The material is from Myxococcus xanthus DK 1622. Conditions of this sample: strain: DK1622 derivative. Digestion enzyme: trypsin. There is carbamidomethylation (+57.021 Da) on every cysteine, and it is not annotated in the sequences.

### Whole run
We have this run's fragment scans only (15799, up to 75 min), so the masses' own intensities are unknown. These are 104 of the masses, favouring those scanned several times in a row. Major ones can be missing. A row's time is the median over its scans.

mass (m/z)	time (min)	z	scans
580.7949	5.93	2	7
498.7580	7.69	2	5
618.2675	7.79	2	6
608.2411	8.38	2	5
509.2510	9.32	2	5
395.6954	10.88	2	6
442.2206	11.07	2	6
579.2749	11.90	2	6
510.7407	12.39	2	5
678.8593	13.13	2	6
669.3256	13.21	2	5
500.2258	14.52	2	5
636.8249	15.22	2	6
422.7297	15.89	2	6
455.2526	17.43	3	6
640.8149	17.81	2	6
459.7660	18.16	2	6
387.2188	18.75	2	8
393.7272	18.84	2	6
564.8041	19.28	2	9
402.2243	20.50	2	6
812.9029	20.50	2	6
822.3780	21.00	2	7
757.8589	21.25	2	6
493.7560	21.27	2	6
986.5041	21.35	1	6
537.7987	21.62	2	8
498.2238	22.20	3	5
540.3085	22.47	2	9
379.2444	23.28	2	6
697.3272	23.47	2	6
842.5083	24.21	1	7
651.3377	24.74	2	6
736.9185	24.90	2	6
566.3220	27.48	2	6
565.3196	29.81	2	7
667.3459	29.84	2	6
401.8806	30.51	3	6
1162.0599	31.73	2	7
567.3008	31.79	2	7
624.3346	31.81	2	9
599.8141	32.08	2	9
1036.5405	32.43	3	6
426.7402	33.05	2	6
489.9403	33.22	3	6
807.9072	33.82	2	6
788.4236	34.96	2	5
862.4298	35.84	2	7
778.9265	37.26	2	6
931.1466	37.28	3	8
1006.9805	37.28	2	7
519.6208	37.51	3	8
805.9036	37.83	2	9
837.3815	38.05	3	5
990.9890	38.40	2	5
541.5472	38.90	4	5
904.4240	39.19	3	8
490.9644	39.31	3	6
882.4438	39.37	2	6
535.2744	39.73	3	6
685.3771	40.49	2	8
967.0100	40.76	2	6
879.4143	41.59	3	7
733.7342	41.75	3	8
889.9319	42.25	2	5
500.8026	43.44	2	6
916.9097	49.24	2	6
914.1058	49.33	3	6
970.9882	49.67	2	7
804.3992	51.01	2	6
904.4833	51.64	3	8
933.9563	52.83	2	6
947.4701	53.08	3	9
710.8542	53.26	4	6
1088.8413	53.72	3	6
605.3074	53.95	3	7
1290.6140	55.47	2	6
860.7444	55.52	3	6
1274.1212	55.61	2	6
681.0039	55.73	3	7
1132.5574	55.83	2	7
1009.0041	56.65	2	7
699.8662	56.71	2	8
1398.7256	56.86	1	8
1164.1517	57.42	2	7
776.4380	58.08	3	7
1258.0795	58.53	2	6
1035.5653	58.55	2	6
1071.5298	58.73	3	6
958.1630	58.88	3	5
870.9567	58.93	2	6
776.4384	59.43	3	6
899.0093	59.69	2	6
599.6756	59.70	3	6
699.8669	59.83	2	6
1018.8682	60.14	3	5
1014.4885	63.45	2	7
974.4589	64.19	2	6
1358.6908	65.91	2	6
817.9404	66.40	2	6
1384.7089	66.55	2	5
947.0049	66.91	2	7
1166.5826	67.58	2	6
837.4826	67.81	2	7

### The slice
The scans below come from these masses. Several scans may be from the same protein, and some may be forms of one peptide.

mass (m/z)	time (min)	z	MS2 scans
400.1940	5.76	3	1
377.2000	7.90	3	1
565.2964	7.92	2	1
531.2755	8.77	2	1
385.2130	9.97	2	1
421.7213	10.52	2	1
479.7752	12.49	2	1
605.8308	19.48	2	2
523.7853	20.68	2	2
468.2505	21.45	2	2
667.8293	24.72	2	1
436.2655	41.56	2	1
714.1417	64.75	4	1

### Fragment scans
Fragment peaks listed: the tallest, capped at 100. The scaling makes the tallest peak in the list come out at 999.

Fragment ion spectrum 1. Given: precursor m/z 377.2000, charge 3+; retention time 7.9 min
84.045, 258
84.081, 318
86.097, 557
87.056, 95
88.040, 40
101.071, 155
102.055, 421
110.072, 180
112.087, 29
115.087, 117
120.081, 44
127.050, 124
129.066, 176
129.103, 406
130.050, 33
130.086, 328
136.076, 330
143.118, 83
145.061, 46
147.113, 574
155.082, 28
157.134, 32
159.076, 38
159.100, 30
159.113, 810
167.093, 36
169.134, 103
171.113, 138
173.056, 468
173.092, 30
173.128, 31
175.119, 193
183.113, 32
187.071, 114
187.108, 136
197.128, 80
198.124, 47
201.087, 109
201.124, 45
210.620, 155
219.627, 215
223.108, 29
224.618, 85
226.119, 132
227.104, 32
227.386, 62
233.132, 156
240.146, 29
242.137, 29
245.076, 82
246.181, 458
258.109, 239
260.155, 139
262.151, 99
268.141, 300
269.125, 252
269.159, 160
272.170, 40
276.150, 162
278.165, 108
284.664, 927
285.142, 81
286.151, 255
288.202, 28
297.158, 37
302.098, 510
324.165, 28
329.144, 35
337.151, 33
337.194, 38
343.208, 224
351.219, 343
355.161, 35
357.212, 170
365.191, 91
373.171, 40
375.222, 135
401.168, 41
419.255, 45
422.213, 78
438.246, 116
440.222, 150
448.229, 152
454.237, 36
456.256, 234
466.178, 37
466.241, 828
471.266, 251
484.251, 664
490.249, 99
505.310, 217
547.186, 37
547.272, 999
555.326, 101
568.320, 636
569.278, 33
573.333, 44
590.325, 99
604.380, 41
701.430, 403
Hits:
* ERPTVGDEVK	0.99
From: Phosphoenolpyruvate carboxylase (ppc, Q1D3N4)
Ions assigned: 84.05 (immonium E-H2O) | 84.08 (immonium K-NH3) | 88.04 (immonium D) | 102.06 (a1) | 112.09 (immonium R-NH3) | 129.10 (y1-H2O) | 130.09 (y1-NH3) | 147.11 (y1) | 246.18 (y2) | 268.14 (b2-H2O) | 269.13 (b2-NH3) | 286.15 (b2) | 302.10 (internal GDE) | 357.21 (y3-H2O) | 365.19 (b3-H2O) | 373.17 (internal TVGD) | 375.22 (y3) | 401.17 (internal VGDE) | 456.26 (a4) | 466.24 (b4-H2O) | 484.25 (b4) | 490.25 (y4) | 547.27 (y5)

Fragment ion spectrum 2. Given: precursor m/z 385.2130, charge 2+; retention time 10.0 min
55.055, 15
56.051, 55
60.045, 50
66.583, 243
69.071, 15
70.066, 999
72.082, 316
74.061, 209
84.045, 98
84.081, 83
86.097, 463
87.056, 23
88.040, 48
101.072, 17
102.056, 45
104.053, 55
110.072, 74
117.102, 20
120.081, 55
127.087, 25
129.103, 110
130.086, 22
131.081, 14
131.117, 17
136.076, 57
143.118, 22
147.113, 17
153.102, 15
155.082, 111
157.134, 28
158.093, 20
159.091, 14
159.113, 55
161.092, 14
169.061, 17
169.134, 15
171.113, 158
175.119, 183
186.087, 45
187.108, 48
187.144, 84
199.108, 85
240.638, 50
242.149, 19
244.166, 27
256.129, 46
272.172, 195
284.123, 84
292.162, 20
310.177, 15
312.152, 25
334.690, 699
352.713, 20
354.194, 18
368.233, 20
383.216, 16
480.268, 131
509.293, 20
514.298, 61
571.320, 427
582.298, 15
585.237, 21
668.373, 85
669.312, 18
Hits:
* TPGEPLR	0.90
From: Phosphoenolpyruvate carboxylase (ppc, Q1D3N4)
Ions assigned: 70.07 (immonium P) | 74.06 (a1) | 84.05 (immonium E-H2O) | 86.10 (immonium L/I) | 102.06 (immonium E) | 127.09 (internal PG-CO) | 155.08 (internal PG) | 158.09 (y1-NH3) | 171.11 (a2) | 175.12 (y1) | 199.11 (b2) | 256.13 (b3) | 284.12 (internal PGE) | 334.69 (y6^2) | 368.23 (y3-NH3) | 514.30 (y4) | 571.32 (y5) | 668.37 (y6)

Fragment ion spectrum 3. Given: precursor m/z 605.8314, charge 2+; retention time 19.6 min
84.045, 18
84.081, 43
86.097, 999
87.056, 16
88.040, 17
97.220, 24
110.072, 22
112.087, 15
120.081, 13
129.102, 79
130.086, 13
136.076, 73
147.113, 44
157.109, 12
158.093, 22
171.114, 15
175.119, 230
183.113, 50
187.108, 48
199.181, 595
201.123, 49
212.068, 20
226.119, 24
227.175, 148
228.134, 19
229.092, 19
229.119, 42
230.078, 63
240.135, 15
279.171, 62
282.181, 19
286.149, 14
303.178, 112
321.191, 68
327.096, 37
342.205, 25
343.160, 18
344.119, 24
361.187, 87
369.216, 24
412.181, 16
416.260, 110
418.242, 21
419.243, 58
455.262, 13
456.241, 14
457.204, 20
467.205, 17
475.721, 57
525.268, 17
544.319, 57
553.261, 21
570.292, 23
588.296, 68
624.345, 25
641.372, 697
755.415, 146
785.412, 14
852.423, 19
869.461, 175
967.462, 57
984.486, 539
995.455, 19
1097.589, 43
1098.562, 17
Hits:
* LLDNNPQLQR	0.99
From: Phosphoenolpyruvate carboxylase (ppc, Q1D3N4)
Ions assigned: 84.05 (immonium Q-NH3) | 86.10 (immonium L/I) | 87.06 (immonium N) | 88.04 (immonium D) | 112.09 (immonium R-NH3) | 157.11 (y1-H2O) | 158.09 (y1-NH3) | 175.12 (y1) | 199.18 (a2) | 201.12 (internal LD-CO) | 226.12 (internal PQ) | 227.18 (b2) | 229.09 (internal NN) | 229.12 (internal LD) | 230.08 (internal DN) | 286.15 (y2-NH3) | 303.18 (y2) | 321.19 (y5^2) | 342.21 (b3) | 343.16 (internal LDN) | 344.12 (internal DNN) | 416.26 (y3) | 456.24 (b4) | 457.20 (internal LDNN) | 544.32 (y4) | 553.26 (b5-NH3) | 570.29 (b5) | 624.35 (y5-NH3) | 641.37 (y5) | 755.42 (y6) | 852.42 (y7-NH3) | 869.46 (y7) | 967.46 (y8-NH3) | 984.49 (y8)

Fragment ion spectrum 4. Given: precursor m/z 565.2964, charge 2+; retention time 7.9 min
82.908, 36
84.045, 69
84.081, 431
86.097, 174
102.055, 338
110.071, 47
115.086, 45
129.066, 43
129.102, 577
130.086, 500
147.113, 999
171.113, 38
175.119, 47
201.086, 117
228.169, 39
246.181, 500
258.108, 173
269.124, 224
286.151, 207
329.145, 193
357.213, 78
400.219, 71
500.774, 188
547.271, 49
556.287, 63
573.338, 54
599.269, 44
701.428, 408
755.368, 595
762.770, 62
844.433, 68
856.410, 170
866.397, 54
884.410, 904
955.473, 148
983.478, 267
The same neutral mass as scan 1, at another charge and at about the same time. Shared peaks include that scan's b2, y1, y2 and y5.
Hits:
* ERPTVGDEVK	0.99
From: Phosphoenolpyruvate carboxylase (ppc, Q1D3N4)
Ions assigned: 84.05 (immonium E-H2O) | 84.08 (immonium K-NH3) | 102.06 (a1) | 129.10 (y1-H2O) | 130.09 (y1-NH3) | 147.11 (y1) | 228.17 (y2-H2O) | 246.18 (y2) | 269.12 (b2-NH3) | 286.15 (b2) | 357.21 (y3-H2O) | 500.77 (y9^2) | 547.27 (y5) | 556.29 (precursor-H2O^2) | 599.27 (internal PTVGDE) | 755.37 (b7) | 844.43 (y8) | 856.41 (a8) | 866.40 (b8-H2O) | 884.41 (b8) | 983.48 (b9)

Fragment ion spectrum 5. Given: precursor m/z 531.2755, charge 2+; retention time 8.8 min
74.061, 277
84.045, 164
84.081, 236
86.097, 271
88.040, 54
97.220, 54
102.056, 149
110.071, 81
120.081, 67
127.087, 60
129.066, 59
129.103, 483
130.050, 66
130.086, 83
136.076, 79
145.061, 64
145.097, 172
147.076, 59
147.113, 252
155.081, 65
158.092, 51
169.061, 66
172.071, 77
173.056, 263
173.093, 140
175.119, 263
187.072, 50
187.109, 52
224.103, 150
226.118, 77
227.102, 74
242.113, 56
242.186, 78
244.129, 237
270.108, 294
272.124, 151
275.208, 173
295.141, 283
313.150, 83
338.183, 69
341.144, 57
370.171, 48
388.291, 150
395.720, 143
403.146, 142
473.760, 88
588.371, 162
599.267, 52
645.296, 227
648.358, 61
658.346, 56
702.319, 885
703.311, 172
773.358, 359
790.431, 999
Hits:
* DGVSDAELKK	0.99
From: Peptidase, M16 (Pitrilysin) family (MXAN_0791, Q1DE69)
Ions assigned: 84.05 (immonium E-H2O) | 84.08 (immonium K-NH3) | 86.10 (immonium L/I) | 88.04 (a1) | 102.06 (immonium E) | 129.10 (y1-H2O) | 130.09 (y1-NH3) | 145.06 (a2) | 147.11 (y1) | 173.06 (b2) | 244.13 (a3) | 272.12 (b3) | 275.21 (y2) | 341.14 (b4-H2O) | 388.29 (y3) | 395.72 (y7^2) | 403.15 (internal SDAE) | 473.76 (y9^2) | 588.37 (y5) | 790.43 (y7)

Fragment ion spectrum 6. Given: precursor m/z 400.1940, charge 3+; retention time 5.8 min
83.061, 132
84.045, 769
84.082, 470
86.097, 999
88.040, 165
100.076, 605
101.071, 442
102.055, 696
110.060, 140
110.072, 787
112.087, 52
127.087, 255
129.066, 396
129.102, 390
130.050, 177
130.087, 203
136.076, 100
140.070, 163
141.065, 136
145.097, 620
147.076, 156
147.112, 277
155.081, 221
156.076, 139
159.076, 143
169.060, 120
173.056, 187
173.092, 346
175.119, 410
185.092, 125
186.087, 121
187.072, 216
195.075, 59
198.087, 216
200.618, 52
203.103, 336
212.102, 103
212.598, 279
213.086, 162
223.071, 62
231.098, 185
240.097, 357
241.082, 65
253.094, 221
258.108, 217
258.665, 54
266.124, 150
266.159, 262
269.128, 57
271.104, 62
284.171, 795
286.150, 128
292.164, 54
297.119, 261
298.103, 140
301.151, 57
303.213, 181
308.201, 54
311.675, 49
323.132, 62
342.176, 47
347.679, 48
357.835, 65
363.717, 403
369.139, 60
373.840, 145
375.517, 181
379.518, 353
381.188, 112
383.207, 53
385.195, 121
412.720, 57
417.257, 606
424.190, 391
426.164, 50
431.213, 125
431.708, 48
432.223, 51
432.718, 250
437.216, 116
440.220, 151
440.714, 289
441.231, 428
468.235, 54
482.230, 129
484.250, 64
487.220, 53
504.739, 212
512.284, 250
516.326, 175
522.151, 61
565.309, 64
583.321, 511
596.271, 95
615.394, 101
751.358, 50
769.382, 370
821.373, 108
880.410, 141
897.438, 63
Hits:
* ATEQGEALDHK	0.99
From: Phosphoenolpyruvate carboxylase (ppc, Q1D3N4)
Ions assigned: 84.05 (immonium E-H2O) | 84.08 (immonium K-NH3) | 86.10 (immonium L/I) | 88.04 (immonium D) | 101.07 (immonium Q) | 102.06 (immonium E) | 110.07 (immonium H) | 129.10 (y1-H2O) | 130.09 (y1-NH3) | 145.10 (a2) | 147.11 (y1) | 155.08 (b2-H2O) | 173.09 (b2) | 240.10 (internal GEA-H2O) | 258.11 (internal GEA) | 266.16 (y2-H2O) | 284.17 (y2) | 292.16 (y5^2) | 347.68 (y6-H2O^2) | 381.19 (y3-H2O) | 385.20 (y7^2) | 437.22 (internal ALDH) | 440.22 (y8-H2O^2) | 440.71 (y8-NH3^2) | 487.22 (b5) | 504.74 (y9-H2O^2) | 512.28 (y4) | 565.31 (y5-H2O) | 583.32 (y5) | 769.38 (y7) | 880.41 (y8-NH3) | 897.44 (y8)

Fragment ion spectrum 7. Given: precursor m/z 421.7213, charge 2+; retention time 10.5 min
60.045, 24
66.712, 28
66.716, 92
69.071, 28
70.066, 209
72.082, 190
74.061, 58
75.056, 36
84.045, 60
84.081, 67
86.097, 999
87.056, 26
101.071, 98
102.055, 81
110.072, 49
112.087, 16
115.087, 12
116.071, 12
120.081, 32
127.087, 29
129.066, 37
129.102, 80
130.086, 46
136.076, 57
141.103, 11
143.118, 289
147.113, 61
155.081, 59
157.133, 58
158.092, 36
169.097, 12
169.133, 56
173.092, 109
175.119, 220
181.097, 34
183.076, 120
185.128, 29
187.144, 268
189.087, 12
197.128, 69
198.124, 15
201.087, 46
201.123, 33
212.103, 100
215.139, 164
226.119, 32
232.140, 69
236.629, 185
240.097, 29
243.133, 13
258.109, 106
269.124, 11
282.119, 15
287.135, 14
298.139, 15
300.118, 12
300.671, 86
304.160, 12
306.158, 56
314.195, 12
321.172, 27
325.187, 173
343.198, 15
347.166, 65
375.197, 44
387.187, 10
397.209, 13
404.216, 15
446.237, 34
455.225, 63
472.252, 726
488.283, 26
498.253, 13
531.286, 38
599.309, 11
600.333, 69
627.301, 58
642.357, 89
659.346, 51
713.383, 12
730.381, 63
Hits:
* EAGIPAER	0.99
From: Phosphoenolpyruvate carboxylase (ppc, Q1D3N4)
Ions assigned: 70.07 (immonium P) | 84.05 (immonium E-H2O) | 86.10 (immonium L/I) | 101.07 (internal AG-CO) | 102.06 (a1) | 112.09 (immonium R-NH3) | 129.07 (internal AG) | 141.10 (internal PA-CO) | 158.09 (y1-NH3) | 169.10 (internal PA) | 173.09 (a2) | 175.12 (y1) | 183.08 (b2-H2O) | 201.09 (b2) | 236.63 (y4^2) | 240.10 (b3-H2O) | 258.11 (b3) | 287.14 (y2-NH3) | 298.14 (internal PAE) | 304.16 (y2) | 375.20 (y3) | 455.23 (y4-NH3) | 472.25 (y4) | 642.36 (y6)

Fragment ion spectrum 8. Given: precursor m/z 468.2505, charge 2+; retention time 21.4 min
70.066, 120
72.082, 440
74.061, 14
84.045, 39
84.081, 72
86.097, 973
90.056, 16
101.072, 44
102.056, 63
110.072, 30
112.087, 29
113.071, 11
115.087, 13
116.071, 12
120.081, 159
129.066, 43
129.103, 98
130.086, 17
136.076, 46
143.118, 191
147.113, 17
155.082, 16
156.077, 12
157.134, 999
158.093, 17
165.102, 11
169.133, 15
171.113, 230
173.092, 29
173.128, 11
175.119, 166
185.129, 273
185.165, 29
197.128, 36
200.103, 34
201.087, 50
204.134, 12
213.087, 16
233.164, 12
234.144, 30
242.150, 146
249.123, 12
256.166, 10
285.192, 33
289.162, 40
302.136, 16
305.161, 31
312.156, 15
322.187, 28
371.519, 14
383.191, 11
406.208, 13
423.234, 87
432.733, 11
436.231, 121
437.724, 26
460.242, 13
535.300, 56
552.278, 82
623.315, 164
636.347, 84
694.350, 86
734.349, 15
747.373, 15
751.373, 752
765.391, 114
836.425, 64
Hits:
* ALGAAETFR	0.99
From: Peptidase, M16 (Pitrilysin) family (MXAN_0791, Q1DE69)
Ions assigned: 74.06 (immonium T) | 84.05 (immonium E-H2O) | 86.10 (immonium L/I) | 101.07 (internal GA-CO) | 102.06 (immonium E) | 112.09 (immonium R-NH3) | 120.08 (immonium F) | 129.07 (internal GA) | 157.13 (a2) | 158.09 (y1-NH3) | 173.09 (internal AE-CO) | 175.12 (y1) | 185.13 (b2) | 200.10 (internal GAA) | 201.09 (internal AE) | 242.15 (b3) | 249.12 (internal TF) | 302.14 (internal AET) | 305.16 (y2-NH3) | 322.19 (y2) | 406.21 (y3-NH3) | 423.23 (y3) | 432.73 (y8^2) | 552.28 (y4) | 623.32 (y5) | 694.35 (y6) | 734.35 (y7-NH3) | 751.37 (y7)
Further peaks fit a co-eluting peptide: VAETVFGGR, charge 2, m/z 468.25; its peaks: 171.11 (b2) | 289.16 (y3) | 436.23 (y4) | 535.30 (y5) | 636.35 (y6) | 765.39 (y7) | 836.43 (y8)

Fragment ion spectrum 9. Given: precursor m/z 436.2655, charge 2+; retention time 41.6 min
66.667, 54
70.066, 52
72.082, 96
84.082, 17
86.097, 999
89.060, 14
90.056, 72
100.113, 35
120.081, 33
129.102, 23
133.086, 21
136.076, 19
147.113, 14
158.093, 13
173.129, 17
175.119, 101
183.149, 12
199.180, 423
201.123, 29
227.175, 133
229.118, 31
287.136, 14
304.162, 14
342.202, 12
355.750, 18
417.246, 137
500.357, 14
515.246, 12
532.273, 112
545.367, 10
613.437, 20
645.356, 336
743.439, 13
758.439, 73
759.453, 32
Hits:
* LLLDLER	0.99
From: Phosphoenolpyruvate carboxylase (ppc, Q1D3N4)
Ions assigned: 86.10 (immonium L/I) | 158.09 (y1-NH3) | 175.12 (y1) | 199.18 (a2) | 201.12 (internal LD-CO) | 227.18 (b2) | 229.12 (internal LD) | 287.14 (y2-NH3) | 304.16 (y2) | 342.20 (internal LLD) | 417.25 (y3) | 515.25 (y4-NH3) | 532.27 (y4) | 645.36 (y5) | 758.44 (y6)

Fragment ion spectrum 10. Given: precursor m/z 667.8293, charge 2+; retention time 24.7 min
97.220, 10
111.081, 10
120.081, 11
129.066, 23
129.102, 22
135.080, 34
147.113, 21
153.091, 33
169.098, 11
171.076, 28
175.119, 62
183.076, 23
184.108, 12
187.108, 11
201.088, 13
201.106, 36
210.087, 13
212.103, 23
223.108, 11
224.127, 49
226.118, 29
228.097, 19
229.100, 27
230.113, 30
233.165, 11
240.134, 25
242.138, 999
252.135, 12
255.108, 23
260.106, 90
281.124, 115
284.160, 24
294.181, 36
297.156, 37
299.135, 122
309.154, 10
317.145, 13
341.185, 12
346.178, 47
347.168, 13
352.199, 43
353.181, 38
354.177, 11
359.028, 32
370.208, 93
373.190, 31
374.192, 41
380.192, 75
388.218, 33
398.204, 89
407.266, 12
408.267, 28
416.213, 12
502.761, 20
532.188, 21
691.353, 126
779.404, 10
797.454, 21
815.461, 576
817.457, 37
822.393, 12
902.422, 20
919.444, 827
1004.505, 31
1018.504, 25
Hits:
* AGTSVPMPQGAYR	0.99
From: Phosphoenolpyruvate carboxylase (ppc, Q1D3N4)
Ions assigned: 129.07 (b2) | 175.12 (y1) | 212.10 (b3-H2O) | 230.11 (b3) | 284.16 (internal SVP) | 299.14 (b4-H2O) | 317.15 (b4) | 346.18 (y6^2) | 354.18 (internal PQGA) | 388.22 (a5) | 398.20 (b5-H2O) | 416.21 (b5) | 691.35 (y6) | 822.39 (y7) | 902.42 (y8-NH3) | 919.44 (y8) | 1018.50 (y9)

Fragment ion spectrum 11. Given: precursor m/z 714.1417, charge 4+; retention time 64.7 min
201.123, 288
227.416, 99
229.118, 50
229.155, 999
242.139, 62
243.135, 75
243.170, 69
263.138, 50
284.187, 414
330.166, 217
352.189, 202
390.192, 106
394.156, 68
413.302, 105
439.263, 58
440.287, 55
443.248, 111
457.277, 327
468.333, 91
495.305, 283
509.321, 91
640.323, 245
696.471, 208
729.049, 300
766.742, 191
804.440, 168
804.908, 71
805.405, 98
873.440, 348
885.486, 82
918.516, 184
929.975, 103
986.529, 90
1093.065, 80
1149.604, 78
Hits:
* TVELILGGVLLHTLDAQPRPEPEAER	0.90
From: Phosphoenolpyruvate carboxylase (ppc, Q1D3N4)
Ions assigned: 201.12 (b2) | 330.17 (b3) | 443.25 (b4) | 640.32 (y11^2) | 729.05 (y20^3) | 766.74 (y21^3) | 804.44 (y22^3) | 804.91 (y14^2) | 805.41 (y14^2+i) | 873.44 (y15^2) | 929.98 (y16^2) | 986.53 (y17^2) | 1093.07 (y20^2) | 1149.60 (y21^2)

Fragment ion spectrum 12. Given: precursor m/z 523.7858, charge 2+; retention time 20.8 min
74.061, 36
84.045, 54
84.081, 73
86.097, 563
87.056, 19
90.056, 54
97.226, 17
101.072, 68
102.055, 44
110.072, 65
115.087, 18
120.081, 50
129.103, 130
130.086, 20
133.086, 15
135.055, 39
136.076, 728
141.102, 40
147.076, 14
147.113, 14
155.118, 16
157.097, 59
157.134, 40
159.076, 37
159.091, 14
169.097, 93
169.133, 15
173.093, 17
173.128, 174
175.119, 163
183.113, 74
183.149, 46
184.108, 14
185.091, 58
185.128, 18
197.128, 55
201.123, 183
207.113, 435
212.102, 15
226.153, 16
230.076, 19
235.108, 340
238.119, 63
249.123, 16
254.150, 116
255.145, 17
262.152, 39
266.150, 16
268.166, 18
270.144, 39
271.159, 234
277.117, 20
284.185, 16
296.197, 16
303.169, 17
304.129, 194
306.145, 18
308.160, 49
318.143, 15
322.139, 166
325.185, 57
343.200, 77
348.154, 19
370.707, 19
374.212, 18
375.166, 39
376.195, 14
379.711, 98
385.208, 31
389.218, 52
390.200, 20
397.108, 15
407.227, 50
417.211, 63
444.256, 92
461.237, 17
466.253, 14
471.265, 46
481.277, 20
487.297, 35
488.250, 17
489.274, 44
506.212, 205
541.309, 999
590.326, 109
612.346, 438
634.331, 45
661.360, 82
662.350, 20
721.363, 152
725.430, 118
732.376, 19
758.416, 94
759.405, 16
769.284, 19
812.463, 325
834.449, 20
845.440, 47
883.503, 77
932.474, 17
Hits:
* YASLAPPATR	0.99
From: Phosphoenolpyruvate carboxylase (ppc, Q1D3N4)
Ions assigned: 74.06 (immonium T) | 86.10 (immonium L/I) | 136.08 (immonium Y) | 141.10 (internal AP-CO) | 157.13 (internal LA-CO) | 159.08 (internal AS) | 169.10 (internal AP) | 173.09 (internal AT) | 173.13 (internal SL-CO) | 175.12 (y1) | 183.11 (internal SL-H2O) | 185.13 (internal LA) | 201.12 (internal SL) | 207.11 (a2) | 235.11 (b2) | 262.15 (y5-H2O^2) | 266.15 (internal APP) | 270.14 (internal PAT) | 271.16 (y5^2) | 304.13 (b3-H2O) | 322.14 (b3) | 343.20 (internal ASLA) | 417.21 (b4-H2O) | 444.26 (y4) | 488.25 (b5-H2O) | 541.31 (y5) | 612.35 (y6) | 725.43 (y7) | 812.46 (y8) | 883.50 (y9)

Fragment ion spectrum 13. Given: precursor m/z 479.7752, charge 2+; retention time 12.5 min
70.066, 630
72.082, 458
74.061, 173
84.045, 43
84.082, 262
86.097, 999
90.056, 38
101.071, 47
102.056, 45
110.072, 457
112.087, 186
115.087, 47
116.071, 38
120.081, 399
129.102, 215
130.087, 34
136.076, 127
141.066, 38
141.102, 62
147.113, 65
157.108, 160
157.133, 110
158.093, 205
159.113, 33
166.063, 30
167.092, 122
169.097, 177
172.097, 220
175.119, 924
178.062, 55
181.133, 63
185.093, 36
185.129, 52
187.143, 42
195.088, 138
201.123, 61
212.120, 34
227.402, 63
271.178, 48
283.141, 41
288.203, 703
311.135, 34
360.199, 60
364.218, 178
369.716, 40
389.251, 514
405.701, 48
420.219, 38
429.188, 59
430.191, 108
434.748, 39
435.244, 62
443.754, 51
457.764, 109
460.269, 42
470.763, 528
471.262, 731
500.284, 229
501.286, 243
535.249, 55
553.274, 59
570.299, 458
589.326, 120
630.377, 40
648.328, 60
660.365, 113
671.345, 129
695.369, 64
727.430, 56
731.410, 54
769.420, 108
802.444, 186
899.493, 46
Hits:
* RAGGLDTLR	0.99
From: Phosphoenolpyruvate carboxylase (ppc, Q1D3N4)
Ions assigned: 74.06 (immonium T) | 86.10 (immonium L/I) | 112.09 (immonium R-NH3) | 157.11 (y1-H2O) | 158.09 (y1-NH3) | 175.12 (y1) | 271.18 (y2-NH3) | 288.20 (y2) | 389.25 (y3) | 471.26 (precursor-NH3^2) | 553.27 (b6-NH3) | 570.30 (b6) | 671.35 (b7) | 731.41 (y7) | 802.44 (y8)

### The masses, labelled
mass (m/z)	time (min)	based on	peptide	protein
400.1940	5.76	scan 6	ATEQGEALDHK	ppc
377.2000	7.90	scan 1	ERPTVGDEVK	ppc
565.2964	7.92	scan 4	ERPTVGDEVK	ppc
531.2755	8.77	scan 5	DGVSDAELKK	Peptidase, M16 (Pitrilysin) family (Q1DE69)
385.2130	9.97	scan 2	TPGEPLR	ppc
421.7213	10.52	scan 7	EAGIPAER	ppc
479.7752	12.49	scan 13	RAGGLDTLR	ppc
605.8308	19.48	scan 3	LLDNNPQLQR	ppc
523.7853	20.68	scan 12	YASLAPPATR	ppc
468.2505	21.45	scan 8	ALGAAETFR	Peptidase, M16 (Pitrilysin) family (Q1DE69)
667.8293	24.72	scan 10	AGTSVPMPQGAYR	ppc
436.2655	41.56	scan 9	LLLDLER	ppc
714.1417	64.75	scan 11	TVELILGGVLLHTLDAQPRPEPEAER	ppc

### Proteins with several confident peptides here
- Scans 1, 2, 3, 4, 6, 7, 9, 10, 11, 12 and 13: 10 peptides of Phosphoenolpyruvate carboxylase (ppc, Q1D3N4). These scans cover residues 126-133, 206-215, 291-297, 337-343, 365-377, 620-630, 640-665, 718-726, 796-805 and 831-840 of its 889 residues.
- Scans 5 and 8: 2 peptides of Peptidase, M16 (Pitrilysin) family (MXAN_0791, Q1DE69). These scans cover residues 388-397 and 419-427 of its 484 residues.